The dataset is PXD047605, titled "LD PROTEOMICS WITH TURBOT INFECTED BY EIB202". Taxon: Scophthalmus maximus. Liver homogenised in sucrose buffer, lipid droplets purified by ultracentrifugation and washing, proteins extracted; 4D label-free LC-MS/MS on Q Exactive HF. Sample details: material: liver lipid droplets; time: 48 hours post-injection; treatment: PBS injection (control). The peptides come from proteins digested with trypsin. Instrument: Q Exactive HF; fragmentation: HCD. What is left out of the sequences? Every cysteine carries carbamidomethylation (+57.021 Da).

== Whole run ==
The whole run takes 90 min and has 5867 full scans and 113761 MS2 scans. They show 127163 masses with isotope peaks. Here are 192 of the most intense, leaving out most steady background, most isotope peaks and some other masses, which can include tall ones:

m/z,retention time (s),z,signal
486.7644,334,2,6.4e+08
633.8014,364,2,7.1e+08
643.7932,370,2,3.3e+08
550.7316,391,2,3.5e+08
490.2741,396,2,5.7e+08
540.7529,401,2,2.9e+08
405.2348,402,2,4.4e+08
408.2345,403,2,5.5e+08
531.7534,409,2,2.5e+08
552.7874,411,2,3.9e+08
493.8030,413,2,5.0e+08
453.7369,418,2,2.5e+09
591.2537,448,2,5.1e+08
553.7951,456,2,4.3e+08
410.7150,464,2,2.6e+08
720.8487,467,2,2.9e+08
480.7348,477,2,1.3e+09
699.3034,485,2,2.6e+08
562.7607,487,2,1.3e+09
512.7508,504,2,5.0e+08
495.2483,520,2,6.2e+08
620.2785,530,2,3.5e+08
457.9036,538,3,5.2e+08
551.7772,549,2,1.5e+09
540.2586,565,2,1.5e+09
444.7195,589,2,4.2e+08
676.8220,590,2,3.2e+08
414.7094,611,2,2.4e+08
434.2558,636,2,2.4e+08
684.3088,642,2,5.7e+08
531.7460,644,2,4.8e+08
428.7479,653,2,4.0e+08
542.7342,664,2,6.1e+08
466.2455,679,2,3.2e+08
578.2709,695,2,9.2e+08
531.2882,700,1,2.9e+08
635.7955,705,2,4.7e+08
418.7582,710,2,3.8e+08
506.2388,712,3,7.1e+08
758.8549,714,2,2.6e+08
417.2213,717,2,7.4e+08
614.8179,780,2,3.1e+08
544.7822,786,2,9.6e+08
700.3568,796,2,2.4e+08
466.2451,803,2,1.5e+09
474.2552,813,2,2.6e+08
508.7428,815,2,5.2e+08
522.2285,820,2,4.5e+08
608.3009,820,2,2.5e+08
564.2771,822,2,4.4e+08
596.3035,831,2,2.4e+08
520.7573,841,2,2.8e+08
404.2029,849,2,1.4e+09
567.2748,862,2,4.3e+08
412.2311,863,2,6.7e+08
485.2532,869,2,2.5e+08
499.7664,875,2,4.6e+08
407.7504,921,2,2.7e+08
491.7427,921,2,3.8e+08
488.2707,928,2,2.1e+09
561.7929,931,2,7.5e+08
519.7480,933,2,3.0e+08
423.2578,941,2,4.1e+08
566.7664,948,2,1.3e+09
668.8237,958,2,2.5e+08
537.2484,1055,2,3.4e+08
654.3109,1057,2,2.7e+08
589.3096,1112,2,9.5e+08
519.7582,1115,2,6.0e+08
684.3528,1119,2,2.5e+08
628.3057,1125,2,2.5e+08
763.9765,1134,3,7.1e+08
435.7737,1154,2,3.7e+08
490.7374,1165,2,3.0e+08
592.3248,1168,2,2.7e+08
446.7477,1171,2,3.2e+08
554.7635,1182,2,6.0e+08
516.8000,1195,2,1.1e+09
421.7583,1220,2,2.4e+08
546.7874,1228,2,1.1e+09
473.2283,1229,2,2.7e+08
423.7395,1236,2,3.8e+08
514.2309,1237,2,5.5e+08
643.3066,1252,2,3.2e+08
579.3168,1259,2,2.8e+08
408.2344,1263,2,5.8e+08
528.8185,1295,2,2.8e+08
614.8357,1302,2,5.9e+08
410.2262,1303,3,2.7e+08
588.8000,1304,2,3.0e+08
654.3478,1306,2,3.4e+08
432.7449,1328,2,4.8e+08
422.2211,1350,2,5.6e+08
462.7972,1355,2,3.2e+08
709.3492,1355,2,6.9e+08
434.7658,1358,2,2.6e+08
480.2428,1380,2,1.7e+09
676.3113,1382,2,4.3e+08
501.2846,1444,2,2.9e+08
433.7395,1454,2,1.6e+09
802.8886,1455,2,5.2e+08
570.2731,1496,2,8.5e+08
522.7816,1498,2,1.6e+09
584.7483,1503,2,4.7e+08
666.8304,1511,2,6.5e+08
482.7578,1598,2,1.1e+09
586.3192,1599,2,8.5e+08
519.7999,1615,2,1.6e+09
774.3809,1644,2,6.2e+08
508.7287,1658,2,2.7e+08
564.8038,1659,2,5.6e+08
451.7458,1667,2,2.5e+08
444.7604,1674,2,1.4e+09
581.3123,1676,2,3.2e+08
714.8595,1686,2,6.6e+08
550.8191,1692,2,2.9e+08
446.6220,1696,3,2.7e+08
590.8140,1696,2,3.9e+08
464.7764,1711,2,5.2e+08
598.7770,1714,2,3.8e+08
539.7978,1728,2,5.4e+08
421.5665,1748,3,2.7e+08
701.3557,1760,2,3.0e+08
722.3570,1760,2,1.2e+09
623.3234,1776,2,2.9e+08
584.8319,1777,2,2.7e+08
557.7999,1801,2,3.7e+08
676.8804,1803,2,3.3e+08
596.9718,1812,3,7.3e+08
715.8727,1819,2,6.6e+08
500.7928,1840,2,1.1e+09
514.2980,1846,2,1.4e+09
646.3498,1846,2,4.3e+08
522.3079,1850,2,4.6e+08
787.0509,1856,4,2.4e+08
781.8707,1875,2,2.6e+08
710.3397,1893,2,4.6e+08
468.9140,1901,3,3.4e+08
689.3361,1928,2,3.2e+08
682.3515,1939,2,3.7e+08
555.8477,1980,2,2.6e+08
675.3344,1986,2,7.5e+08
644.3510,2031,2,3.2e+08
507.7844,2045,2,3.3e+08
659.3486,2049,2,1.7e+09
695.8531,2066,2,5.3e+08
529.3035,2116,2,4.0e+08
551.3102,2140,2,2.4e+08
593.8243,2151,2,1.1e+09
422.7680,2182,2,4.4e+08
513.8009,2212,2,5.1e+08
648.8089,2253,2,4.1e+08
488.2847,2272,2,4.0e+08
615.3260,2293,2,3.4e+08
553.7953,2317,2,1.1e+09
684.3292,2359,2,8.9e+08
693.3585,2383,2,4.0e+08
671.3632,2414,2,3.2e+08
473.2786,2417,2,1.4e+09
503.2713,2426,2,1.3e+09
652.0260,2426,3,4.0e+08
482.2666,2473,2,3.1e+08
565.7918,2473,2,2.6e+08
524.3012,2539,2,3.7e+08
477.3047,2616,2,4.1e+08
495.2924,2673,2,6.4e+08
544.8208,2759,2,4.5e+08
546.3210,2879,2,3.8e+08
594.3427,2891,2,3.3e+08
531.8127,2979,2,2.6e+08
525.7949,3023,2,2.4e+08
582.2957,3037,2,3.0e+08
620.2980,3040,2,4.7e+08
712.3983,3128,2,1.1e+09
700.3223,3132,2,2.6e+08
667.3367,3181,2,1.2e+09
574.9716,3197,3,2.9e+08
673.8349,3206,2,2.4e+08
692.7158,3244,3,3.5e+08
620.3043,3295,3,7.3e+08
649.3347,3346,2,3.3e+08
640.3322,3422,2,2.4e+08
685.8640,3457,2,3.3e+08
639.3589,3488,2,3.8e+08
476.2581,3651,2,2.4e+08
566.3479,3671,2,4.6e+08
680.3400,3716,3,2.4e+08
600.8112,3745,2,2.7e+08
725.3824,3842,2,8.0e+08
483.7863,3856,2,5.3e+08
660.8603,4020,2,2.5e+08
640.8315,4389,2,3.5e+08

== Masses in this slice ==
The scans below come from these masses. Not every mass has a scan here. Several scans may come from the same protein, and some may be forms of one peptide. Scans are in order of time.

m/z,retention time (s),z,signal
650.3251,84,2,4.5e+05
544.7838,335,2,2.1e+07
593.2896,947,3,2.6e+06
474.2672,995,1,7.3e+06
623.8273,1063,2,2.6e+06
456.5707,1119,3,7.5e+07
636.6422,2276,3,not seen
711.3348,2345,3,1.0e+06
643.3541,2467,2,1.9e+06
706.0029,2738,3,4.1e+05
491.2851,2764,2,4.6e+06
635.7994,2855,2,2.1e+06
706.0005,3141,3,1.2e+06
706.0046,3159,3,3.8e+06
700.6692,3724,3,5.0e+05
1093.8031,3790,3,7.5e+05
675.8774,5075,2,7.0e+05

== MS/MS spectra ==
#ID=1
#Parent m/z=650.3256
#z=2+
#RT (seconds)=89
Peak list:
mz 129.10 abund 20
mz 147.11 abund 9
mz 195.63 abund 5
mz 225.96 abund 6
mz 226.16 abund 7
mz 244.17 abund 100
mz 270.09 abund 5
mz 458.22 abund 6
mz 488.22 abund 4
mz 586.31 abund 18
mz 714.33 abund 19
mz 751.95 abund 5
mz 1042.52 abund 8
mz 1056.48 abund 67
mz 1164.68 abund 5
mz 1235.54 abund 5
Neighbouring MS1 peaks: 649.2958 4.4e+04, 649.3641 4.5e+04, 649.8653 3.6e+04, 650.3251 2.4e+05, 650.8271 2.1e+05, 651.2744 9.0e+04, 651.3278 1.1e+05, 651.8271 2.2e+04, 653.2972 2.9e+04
Top candidate: KEEAKPEEDPK [very high, 99%]
Peak identities: 147.11: y1, 244.17: y2, 714.33: y6, 1042.52: y9, 458.22: b4, 586.31: b5, 1056.48: b9, 129.10: y1-H2O, 226.16: y2-H2O

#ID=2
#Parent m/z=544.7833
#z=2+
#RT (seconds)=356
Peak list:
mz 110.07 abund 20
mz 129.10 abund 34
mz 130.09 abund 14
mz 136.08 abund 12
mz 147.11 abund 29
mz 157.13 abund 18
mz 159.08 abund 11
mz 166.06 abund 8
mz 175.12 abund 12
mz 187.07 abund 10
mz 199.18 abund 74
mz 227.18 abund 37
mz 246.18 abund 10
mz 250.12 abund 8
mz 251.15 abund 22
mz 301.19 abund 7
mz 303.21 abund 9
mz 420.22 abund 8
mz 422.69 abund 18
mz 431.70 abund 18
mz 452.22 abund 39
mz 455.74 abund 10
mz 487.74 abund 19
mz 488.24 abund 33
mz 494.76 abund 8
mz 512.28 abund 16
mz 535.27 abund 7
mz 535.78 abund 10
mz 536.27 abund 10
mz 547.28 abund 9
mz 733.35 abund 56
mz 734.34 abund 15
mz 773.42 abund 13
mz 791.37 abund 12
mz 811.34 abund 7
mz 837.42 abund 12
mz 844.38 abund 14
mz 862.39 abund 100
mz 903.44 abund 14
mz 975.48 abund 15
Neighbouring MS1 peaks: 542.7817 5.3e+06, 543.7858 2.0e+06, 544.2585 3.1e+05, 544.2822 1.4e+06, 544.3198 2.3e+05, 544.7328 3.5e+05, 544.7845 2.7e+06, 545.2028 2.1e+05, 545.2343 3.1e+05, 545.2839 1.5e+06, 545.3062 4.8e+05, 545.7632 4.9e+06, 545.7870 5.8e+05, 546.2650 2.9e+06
Top candidate: AIPNNQVM[Oxidation]GK isolated at M+1 [low, 50%]; ILEDITDNR [very low, 15%]
More than one peptide fits the precursor and some of the fragments.
Peak identities under the best match: 147.11: y1, 903.44: y8, 452.22: y8^2, 129.10: y1-H2O, 130.09: y1-NH3, 420.22: y8-CH4SO^2, 157.13: a2, 512.28: prec-CH4SO^2, 535.27: prec-H2O^2, 535.78: prec-NH3^2

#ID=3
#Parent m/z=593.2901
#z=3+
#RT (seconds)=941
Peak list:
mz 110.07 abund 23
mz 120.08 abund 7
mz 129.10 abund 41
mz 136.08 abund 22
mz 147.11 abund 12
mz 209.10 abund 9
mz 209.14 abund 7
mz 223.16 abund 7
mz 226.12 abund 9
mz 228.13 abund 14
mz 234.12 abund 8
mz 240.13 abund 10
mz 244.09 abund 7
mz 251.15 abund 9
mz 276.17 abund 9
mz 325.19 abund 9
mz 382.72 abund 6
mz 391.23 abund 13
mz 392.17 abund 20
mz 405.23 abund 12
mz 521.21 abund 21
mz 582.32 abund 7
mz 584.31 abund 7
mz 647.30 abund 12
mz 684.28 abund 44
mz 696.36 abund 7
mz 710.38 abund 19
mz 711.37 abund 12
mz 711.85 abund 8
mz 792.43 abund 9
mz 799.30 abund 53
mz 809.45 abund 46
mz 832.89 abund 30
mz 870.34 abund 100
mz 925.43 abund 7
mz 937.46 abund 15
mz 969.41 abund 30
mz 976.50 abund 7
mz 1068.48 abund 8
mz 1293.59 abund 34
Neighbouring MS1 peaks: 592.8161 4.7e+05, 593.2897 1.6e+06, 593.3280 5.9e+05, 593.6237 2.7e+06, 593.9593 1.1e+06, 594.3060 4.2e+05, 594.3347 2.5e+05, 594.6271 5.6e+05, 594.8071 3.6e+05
Top candidate: INEKPQVVADYECGR [very high, 99%]
Peak identities: 392.17: y3, 521.21: y4, 684.28: y5, 799.30: y6, 870.34: y7, 969.41: y8, 1068.48: y9, 1293.59: y11, 647.30: y11^2, 832.89: y14^2, 228.13: b2, 582.32: b5, 710.38: b6, 809.45: b7, 405.23: b7^2, 792.43: b7-NH3, 226.12: int(PQ), 244.09: int(NE), 325.19: int(PQV), 136.08: imm. Y

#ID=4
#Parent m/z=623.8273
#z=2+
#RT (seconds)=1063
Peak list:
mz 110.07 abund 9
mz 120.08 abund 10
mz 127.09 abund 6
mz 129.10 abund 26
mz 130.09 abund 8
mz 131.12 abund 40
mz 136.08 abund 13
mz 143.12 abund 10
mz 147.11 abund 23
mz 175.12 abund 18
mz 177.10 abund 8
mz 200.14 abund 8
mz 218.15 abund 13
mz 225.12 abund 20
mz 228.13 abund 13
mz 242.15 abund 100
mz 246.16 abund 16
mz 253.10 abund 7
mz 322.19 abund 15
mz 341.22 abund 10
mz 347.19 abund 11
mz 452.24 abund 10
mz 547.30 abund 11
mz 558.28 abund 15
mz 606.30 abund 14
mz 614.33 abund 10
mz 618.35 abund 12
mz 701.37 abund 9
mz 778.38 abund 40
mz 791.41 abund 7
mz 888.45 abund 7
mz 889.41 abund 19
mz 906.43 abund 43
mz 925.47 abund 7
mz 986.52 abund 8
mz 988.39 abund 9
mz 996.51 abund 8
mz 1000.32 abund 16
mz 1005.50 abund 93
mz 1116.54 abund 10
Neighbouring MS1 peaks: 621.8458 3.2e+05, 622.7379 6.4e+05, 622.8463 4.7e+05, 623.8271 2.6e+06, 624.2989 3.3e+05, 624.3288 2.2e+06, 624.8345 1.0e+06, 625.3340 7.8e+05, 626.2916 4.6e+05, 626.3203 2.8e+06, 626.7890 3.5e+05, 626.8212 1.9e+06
Top candidate: LQVQCASIEAK [very high, 99%]
Peak identities: 147.11: y1, 218.15: y2, 347.19: y3, 547.30: y5, 618.35: y6, 778.38: y7, 906.43: y8, 1005.50: y9, 242.15: b2, 341.22: b3, 129.10: y1-H2O, 130.09: y1-NH3, 200.14: y2-H2O, 889.41: y8-NH3, 1116.54: y10-NH3, 558.28: y10-H2O^2, 225.12: b2-NH3, 228.13: int(QV)

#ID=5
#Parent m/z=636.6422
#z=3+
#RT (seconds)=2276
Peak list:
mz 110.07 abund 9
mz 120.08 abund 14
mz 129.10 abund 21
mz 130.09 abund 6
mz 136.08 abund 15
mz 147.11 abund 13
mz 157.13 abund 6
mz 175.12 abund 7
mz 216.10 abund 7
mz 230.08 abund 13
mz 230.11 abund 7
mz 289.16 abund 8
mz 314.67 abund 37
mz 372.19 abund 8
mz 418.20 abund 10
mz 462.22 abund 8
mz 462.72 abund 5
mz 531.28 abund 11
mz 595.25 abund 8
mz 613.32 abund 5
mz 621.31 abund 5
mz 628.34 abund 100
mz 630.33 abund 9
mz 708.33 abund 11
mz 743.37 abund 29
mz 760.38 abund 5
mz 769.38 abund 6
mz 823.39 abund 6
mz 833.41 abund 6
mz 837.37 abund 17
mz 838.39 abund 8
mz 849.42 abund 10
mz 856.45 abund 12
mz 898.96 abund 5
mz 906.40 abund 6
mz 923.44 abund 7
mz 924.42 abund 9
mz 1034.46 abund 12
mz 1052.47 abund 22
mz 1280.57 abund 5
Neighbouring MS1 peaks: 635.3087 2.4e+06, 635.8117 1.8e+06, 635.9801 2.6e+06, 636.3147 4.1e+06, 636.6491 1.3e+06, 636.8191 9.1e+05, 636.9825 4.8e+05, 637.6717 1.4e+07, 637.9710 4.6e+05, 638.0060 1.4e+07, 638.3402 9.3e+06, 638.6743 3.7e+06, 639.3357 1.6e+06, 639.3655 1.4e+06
Top candidate: DNVEHIESQIDPLENR [very high, 99%]
Peak identities: 175.12: y1, 289.16: y2, 418.20: y3, 531.28: y4, 628.34: y5, 314.67: y5^2, 743.37: y6, 372.19: y6^2, 856.45: y7, 230.08: b2, 595.25: b5, 708.33: b6, 837.37: b7, 1052.47: b9, 1280.57: b11, 906.40: b8-H2O, 1034.46: b9-H2O, 216.10: int(SQ), 110.07: imm. H

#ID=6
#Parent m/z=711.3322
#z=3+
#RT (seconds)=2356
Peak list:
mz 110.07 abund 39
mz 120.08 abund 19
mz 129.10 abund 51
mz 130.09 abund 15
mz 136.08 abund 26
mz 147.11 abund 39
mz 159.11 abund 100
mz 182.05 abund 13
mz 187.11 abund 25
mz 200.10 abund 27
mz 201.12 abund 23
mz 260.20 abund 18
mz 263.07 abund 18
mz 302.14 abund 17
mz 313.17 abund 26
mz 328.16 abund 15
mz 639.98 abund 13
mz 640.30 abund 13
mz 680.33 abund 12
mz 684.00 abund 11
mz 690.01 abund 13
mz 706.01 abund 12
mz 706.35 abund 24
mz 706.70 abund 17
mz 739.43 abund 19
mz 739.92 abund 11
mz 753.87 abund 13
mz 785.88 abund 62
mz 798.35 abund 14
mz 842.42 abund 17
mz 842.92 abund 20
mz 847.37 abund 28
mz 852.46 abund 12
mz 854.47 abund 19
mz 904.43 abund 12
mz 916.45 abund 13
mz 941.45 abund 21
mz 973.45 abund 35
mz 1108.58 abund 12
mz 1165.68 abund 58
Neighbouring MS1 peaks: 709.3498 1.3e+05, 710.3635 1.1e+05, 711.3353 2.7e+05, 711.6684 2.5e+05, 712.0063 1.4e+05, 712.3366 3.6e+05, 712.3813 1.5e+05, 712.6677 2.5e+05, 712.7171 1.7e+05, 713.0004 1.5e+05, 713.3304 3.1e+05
Top candidate: SVDM[Oxidation]LSDM[Oxidation]LQEHDEPILK [high, 90%]
Peak identities: 147.11: y1, 260.20: y2, 785.88: y13^2, 842.42: y14^2, 973.45: y16^2, 187.11: b2, 302.14: b3, 129.10: y1-H2O, 130.09: y1-NH3, 941.45: y16-CH4SO^2, 159.11: a2, 110.07: imm. H, 842.92: y14^2 13C

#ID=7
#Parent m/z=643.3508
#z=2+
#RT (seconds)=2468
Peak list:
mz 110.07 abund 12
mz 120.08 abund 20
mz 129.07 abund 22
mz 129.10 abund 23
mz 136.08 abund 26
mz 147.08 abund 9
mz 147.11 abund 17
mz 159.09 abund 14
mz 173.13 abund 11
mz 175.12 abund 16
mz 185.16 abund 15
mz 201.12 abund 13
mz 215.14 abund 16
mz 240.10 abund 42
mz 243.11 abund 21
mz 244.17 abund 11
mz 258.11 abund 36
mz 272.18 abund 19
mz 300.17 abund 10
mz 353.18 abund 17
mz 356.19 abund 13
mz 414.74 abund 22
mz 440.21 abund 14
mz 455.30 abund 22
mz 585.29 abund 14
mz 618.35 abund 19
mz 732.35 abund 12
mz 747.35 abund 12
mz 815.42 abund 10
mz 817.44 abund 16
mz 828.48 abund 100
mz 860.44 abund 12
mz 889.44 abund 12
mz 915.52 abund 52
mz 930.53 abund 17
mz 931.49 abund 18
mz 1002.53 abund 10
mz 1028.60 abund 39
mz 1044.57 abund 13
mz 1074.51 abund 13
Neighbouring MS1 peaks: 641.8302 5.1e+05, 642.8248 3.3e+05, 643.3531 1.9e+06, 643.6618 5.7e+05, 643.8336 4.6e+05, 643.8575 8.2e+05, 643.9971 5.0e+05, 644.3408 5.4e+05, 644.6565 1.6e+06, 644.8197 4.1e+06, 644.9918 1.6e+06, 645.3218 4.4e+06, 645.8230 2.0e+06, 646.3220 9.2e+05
Top candidate: EQLSPLSAALEK [high, 90%]
Peak identities: 147.11: y1, 618.35: y6, 828.48: y8, 414.74: y8^2, 915.52: y9, 1028.60: y10, 258.11: b2, 129.10: y1-H2O, 240.10: b2-H2O, 353.18: b3-H2O, 173.13: int(LS-CO), 201.12: int(LS)

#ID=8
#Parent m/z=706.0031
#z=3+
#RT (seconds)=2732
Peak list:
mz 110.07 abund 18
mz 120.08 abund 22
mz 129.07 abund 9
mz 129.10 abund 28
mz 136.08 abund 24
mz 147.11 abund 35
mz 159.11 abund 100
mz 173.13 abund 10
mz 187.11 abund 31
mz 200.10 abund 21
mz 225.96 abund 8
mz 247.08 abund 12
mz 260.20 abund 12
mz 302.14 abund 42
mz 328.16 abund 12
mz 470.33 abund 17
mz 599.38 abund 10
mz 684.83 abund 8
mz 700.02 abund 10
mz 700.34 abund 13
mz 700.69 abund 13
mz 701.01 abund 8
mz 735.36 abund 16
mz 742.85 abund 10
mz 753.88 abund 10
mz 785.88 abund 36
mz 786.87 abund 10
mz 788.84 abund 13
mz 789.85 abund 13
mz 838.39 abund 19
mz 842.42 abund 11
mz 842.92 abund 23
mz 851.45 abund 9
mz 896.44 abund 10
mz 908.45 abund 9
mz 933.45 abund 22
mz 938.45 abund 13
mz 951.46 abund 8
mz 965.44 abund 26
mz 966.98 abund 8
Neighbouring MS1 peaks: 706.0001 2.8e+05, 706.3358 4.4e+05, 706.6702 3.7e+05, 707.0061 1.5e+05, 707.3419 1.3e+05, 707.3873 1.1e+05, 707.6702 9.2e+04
Against scan 6, the neutral mass is about 15.99 Da lighter. Recurring here: scan 6's b2, b3, y1, y2, y13^2 and y14^2. Moved by the same mass, divided by the ion's charge: that scan's y16^2 to 965.44.
Top candidate: SVDMLSDM[Oxidation]LQEHDEPILK [very high, 99%]
Peak identities: 147.11: y1, 260.20: y2, 470.33: y4, 599.38: y5, 851.45: y7, 684.83: y11^2, 785.88: y13^2, 842.42: y14^2, 965.44: y16^2, 187.11: b2, 302.14: b3, 129.10: y1-H2O, 753.88: y13-CH4SO^2, 933.45: y16-CH4SO^2, 159.11: a2, 247.08: int(DM), 110.07: imm. H, 842.92: y14^2 13C

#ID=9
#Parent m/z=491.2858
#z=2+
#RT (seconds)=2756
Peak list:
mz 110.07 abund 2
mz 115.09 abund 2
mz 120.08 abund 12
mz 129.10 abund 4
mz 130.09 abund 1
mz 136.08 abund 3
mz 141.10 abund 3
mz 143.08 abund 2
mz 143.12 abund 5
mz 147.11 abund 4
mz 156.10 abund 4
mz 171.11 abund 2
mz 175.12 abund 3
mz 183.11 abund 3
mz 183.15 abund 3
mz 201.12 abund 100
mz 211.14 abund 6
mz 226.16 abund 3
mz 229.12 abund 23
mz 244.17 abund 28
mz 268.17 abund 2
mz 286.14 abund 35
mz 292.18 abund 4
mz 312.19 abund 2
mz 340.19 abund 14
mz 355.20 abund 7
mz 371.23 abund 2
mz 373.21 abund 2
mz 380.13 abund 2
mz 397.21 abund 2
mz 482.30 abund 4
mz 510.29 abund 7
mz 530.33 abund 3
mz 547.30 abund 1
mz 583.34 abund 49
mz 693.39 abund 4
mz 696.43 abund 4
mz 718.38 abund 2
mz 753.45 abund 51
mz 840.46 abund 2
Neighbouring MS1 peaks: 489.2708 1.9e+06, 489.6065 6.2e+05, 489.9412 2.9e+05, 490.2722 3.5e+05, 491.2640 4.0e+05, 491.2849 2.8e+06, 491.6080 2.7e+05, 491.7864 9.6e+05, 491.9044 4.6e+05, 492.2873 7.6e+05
Top candidate: DIGLPLEPK [very high, 99%]
Peak identities: 147.11: y1, 244.17: y2, 373.21: y3, 583.34: y5, 292.18: y5^2, 696.43: y6, 753.45: y7, 229.12: b2, 286.14: b3, 129.10: y1-H2O, 130.09: y1-NH3, 226.16: y2-H2O, 355.20: y3-H2O, 201.12: a2, 143.12: int(IG-CO), 171.11: int(IG), 183.15: int(LP-CO), 211.14: int(LP), 268.17: int(GLP), 340.19: int(PLE)

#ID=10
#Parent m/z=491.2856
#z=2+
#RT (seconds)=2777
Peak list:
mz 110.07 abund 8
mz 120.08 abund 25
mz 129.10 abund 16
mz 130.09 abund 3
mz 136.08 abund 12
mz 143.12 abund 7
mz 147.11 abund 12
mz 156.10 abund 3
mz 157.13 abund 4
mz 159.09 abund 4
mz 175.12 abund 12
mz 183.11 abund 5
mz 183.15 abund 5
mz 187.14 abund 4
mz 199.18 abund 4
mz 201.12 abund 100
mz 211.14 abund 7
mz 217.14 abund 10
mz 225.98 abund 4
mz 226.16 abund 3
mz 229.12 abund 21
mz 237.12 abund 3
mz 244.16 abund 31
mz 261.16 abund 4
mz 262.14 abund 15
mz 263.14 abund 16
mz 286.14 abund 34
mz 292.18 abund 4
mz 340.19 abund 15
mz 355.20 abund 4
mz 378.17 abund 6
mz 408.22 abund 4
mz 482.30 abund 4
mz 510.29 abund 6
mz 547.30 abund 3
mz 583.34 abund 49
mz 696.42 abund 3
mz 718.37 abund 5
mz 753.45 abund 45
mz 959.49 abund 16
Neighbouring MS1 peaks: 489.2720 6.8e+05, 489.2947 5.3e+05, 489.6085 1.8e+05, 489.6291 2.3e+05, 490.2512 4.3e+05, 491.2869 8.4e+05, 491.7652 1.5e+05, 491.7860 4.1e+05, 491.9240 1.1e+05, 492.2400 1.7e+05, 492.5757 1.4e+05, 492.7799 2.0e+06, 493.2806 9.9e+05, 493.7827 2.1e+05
The same precursor as scan 9 and at about the same time. Recurring here: that scan's b2, b3, y1, y2, y5, y5^2, y6 and y7.
Top candidate: DIGLPLEPK [very high, 99%]
Peak identities: 147.11: y1, 244.16: y2, 583.34: y5, 292.18: y5^2, 696.42: y6, 753.45: y7, 229.12: b2, 286.14: b3, 129.10: y1-H2O, 130.09: y1-NH3, 226.16: y2-H2O, 355.20: y3-H2O, 201.12: a2, 183.15: int(LP-CO), 211.14: int(LP), 340.19: int(PLE)

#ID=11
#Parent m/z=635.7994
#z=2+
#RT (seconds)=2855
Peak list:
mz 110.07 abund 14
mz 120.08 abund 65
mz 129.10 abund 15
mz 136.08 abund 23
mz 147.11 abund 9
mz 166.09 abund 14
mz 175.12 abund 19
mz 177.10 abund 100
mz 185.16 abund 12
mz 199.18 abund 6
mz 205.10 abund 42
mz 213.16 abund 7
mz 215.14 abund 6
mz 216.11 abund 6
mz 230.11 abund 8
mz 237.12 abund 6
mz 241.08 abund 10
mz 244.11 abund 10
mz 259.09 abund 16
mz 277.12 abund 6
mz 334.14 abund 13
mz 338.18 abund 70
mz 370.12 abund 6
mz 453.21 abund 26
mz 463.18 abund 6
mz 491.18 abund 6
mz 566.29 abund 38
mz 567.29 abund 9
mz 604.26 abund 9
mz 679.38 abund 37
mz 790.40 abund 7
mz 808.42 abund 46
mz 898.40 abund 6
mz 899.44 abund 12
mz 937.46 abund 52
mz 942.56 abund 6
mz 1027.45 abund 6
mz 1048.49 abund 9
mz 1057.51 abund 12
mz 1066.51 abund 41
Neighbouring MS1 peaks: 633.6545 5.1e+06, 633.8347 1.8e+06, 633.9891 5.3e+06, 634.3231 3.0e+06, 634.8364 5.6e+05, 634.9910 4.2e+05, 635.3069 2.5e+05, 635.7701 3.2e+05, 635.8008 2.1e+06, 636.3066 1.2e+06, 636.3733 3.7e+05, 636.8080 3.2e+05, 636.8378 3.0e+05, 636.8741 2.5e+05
Top candidate: GFEEEILDYR [very high, 99%]
Peak identities: 175.12: y1, 338.18: y2, 453.21: y3, 566.29: y4, 679.38: y5, 808.42: y6, 937.46: y7, 1066.51: y8, 205.10: b2, 334.14: b3, 463.18: b4, 790.40: y6-H2O, 1048.49: y8-H2O, 177.10: a2, 241.08: int(EE-H2O), 259.09: int(EE), 277.12: int(FE), 120.08: imm. F, 136.08: imm. Y

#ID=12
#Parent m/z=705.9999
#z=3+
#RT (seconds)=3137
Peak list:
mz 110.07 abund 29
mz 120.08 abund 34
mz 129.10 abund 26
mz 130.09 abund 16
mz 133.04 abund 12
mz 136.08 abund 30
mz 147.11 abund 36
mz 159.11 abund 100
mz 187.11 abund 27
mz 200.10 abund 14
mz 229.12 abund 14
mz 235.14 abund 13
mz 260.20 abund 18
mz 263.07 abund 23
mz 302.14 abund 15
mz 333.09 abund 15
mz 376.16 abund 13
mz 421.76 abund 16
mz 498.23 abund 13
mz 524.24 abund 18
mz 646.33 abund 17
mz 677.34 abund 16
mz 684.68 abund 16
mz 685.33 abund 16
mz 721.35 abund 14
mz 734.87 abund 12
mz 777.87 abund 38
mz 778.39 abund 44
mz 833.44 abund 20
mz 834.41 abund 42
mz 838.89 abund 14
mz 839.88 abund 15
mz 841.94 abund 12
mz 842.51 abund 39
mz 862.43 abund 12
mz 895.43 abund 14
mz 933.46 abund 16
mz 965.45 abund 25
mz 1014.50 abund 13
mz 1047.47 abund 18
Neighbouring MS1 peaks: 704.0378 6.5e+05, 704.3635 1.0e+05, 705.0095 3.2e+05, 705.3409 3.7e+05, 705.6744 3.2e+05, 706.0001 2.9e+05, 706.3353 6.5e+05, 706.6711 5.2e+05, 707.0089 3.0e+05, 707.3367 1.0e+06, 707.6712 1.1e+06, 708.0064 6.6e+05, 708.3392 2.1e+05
The same precursor as scan 8, but 7 min later. A modification may sit on another residue here, which would move the fragments between the two sites. Shared peaks include that scan's b2, b3, y1, y2 and y16^2.
Top candidate: SVDM[Oxidation]LSDMLQEHDEPILK [high, 90%]
Peak identities: 147.11: y1, 260.20: y2, 777.87: y13^2, 834.41: y14^2, 965.45: y16^2, 187.11: b2, 302.14: b3, 129.10: y1-H2O, 130.09: y1-NH3, 833.44: y7-H2O, 159.11: a2, 263.07: int(DM[Oxidation]), 110.07: imm. H

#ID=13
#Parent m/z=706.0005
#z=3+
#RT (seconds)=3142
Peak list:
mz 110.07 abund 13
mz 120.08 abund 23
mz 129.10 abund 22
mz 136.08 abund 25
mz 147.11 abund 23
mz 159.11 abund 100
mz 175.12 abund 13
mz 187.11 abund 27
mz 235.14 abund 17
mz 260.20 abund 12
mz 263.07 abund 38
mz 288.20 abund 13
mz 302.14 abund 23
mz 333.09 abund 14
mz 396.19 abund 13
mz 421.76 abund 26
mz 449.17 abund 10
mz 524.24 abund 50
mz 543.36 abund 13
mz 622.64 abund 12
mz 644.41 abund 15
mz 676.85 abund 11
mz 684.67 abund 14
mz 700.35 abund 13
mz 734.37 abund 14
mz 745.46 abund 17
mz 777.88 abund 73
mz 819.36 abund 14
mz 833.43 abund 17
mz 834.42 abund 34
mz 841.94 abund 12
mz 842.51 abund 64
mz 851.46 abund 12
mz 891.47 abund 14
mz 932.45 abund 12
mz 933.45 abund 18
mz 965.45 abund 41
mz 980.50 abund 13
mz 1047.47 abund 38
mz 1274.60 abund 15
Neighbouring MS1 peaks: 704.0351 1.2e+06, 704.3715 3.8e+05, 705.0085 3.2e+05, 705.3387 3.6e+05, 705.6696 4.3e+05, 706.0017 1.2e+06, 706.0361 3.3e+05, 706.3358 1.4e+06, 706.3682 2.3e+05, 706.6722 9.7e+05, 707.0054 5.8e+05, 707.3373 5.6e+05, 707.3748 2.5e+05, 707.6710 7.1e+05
Same precursor as scan 12 and at about the same time. Shared peaks include that scan's b2, b3, y1, y2, y13^2, y14^2 and y16^2.
Top candidate: SVDM[Oxidation]LSDMLQEHDEPILK [very high, 99%]
Peak identities: 147.11: y1, 260.20: y2, 851.46: y7, 980.50: y8, 676.85: y11^2, 734.37: y12^2, 777.88: y13^2, 834.42: y14^2, 965.45: y16^2, 187.11: b2, 302.14: b3, 449.17: b4, 129.10: y1-H2O, 933.45: y16-CH4SO^2, 159.11: a2, 684.67: prec-CH4SO^3, 263.07: int(DM[Oxidation]), 110.07: imm. H

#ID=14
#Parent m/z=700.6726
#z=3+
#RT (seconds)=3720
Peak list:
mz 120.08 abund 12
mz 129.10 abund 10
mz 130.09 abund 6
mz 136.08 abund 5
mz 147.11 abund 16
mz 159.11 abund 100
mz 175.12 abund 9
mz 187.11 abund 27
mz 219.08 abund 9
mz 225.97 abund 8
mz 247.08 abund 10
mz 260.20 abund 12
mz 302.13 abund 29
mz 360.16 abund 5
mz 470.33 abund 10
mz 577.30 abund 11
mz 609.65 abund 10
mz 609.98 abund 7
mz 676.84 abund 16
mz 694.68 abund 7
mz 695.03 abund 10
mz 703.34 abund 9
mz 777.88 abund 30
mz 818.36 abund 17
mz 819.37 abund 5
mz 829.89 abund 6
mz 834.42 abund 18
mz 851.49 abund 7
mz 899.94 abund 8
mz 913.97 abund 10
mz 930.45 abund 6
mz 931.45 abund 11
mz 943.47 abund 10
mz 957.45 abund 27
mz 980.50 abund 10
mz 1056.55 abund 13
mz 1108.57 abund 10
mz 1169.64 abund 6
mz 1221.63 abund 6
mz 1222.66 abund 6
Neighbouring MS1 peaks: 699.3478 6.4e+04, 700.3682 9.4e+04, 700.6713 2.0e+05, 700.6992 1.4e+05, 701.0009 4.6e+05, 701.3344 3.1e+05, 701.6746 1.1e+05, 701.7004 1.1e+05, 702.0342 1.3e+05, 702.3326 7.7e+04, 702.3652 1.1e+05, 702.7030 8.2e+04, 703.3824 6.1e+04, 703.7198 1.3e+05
Relative to scan 12, this peptide measures about 15.98 Da lighter. Recurring here: scan 12's b2, b3, y1, y2, y13^2 and y14^2. Moved by the same mass, divided by the ion's charge: that scan's y16^2 to 957.45.
Top candidate: SVDMLSDMLQEHDEPILK [very high, 99%]
Peak identities: 147.11: y1, 260.20: y2, 470.33: y4, 980.50: y8, 1108.57: y9, 676.84: y11^2, 777.88: y13^2, 834.42: y14^2, 899.94: y15^2, 957.45: y16^2, 187.11: b2, 302.13: b3, 129.10: y1-H2O, 130.09: y1-NH3, 159.11: a2, 219.08: int(DM-CO), 247.08: int(DM), 360.16: int(DML)
Probably mixed in: IVYHFGPEILLDNGEIDR (3+, m/z 700.69): 175.12: y1, 931.45: y8, 943.47: b8, 1056.55: b9, 1169.64: b10

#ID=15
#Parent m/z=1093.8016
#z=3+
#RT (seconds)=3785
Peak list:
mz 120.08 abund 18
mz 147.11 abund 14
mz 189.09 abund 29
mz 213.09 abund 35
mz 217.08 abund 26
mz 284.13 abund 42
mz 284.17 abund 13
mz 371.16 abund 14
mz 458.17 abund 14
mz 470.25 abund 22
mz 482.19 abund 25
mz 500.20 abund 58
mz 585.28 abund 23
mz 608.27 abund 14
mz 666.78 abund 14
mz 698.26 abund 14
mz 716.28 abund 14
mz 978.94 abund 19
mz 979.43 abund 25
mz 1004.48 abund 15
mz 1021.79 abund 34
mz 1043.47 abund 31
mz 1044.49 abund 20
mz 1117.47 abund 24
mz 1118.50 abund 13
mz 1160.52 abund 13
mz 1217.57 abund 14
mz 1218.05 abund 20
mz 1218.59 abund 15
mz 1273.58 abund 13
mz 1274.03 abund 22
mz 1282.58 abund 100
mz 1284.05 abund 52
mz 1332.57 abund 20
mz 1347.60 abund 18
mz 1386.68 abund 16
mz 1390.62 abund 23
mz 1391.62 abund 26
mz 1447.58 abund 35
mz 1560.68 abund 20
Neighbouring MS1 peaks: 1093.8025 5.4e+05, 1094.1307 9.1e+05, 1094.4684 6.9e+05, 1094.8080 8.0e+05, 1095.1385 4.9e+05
Top candidate: SEPDASEPFSFEGPEIIDCEGCQIDWHK [high, 90%]
Peak identities: 147.11: y1, 284.17: y2, 470.25: y3, 585.28: y4, 1043.47: y8, 1332.57: y10, 666.78: y10^2, 1447.58: y11, 1560.68: y12, 978.94: y16^2, 1160.52: y19^2, 1282.58: y21^2, 1390.62: y23^2, 1021.79: y26^3, 217.08: b2, 500.20: b5, 716.28: b7, 1273.58: y21-H2O^2, 1274.03: y21-NH3^2, 482.19: b5-H2O, 698.26: b7-H2O, 189.09: a2, 213.09: int(PD), 284.13: int(PDA), 371.16: int(PDAS), 608.27: int(PFSFE), 120.08: imm. F

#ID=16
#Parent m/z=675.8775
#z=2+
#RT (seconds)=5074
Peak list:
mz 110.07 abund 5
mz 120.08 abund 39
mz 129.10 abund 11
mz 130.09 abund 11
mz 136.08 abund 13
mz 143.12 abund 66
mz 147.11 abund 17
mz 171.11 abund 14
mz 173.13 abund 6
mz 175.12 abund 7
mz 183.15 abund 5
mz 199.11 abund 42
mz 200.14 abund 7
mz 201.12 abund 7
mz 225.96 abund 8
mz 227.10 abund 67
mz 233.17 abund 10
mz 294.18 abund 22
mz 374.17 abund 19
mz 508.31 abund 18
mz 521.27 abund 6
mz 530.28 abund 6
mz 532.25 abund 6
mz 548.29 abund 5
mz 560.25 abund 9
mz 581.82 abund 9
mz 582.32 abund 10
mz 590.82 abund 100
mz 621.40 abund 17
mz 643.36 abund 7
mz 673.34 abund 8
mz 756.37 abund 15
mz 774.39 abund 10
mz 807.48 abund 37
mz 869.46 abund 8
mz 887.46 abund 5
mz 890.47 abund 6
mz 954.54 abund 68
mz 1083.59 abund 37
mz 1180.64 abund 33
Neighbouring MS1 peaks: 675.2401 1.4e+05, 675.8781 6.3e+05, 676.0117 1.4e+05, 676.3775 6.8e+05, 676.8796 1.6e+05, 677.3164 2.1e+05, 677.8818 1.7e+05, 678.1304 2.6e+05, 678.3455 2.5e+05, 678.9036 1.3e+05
Top candidate: GIPEFWLTIFK [very high, 99%]
Peak identities: 147.11: y1, 294.18: y2, 508.31: y4, 621.40: y5, 807.48: y6, 954.54: y7, 1083.59: y8, 1180.64: y9, 590.82: y9^2, 171.11: b2, 129.10: y1-H2O, 130.09: y1-NH3, 581.82: y9-H2O^2, 582.32: y9-NH3^2, 143.12: a2, 199.11: int(PE-CO), 227.10: int(PE), 374.17: int(PEF), 548.29: int(FWLT), 560.25: int(PEFW), 673.34: int(PEFWL), 120.08: imm. F

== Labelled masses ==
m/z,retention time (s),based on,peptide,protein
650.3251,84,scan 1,KEEAKPEEDPK,Nucleosome assembly protein 1-like 4 (A0A6A4T1N1)
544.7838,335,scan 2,AIPNNQVM[Oxidation]GK isolated at M+1 (only a guess),"edf1, if the peptide is right"
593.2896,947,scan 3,INEKPQVVADYECGR,edf1
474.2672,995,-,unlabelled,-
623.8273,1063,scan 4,LQVQCASIEAK,Nucleosome assembly protein 1-like 4 (A0A6A4T1N1)
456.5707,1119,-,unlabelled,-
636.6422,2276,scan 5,DNVEHIESQIDPLENR,rad50
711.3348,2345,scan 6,SVDM[Oxidation]LSDM[Oxidation]LQEHDEPILK,Nucleosome assembly protein 1-like 4 (A0A6A4T1N1)
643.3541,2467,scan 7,EQLSPLSAALEK,rad50
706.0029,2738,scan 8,SVDMLSDM[Oxidation]LQEHDEPILK,Nucleosome assembly protein 1-like 4 (A0A6A4T1N1)
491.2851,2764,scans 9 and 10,DIGLPLEPK,edf1
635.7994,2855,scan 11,GFEEEILDYR,rad50
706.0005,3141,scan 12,SVDM[Oxidation]LSDMLQEHDEPILK,Nucleosome assembly protein 1-like 4 (A0A6A4T1N1)
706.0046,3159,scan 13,SVDM[Oxidation]LSDMLQEHDEPILK,Nucleosome assembly protein 1-like 4 (A0A6A4T1N1)
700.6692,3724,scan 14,SVDMLSDMLQEHDEPILK,Nucleosome assembly protein 1-like 4 (A0A6A4T1N1)
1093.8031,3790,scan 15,SEPDASEPFSFEGPEIIDCEGCQIDWHK,Nucleosome assembly protein 1-like 4 (A0A6A4T1N1)
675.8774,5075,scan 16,GIPEFWLTIFK,Nucleosome assembly protein 1-like 4 (A0A6A4T1N1)

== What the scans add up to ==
- Scans 1, 4, 6, 8, 12, 13, 14, 15 and 16: 5 peptides of Nucleosome assembly protein 1-like 4 (F2P81_007244, A0A6A4T1N1). These scans cover residues 46-56, 121-160 and 203-230 of its 382 residues.
- Scans 3, 9 and 10: 2 peptides of Endothelial differentiation-related factor 1-like (edf1, A0A2U9CI18). These scans cover residues 99-113 and 136-144 of its 147 residues. Scan 2 may belong here too.
- Scans 5, 7 and 11: 3 peptides of RAD50 homolog, double strand break repair protein (rad50, A0A8D2ZSF7). These scans cover residues 239-254, 910-921 and 1080-1089 of its 1312 residues.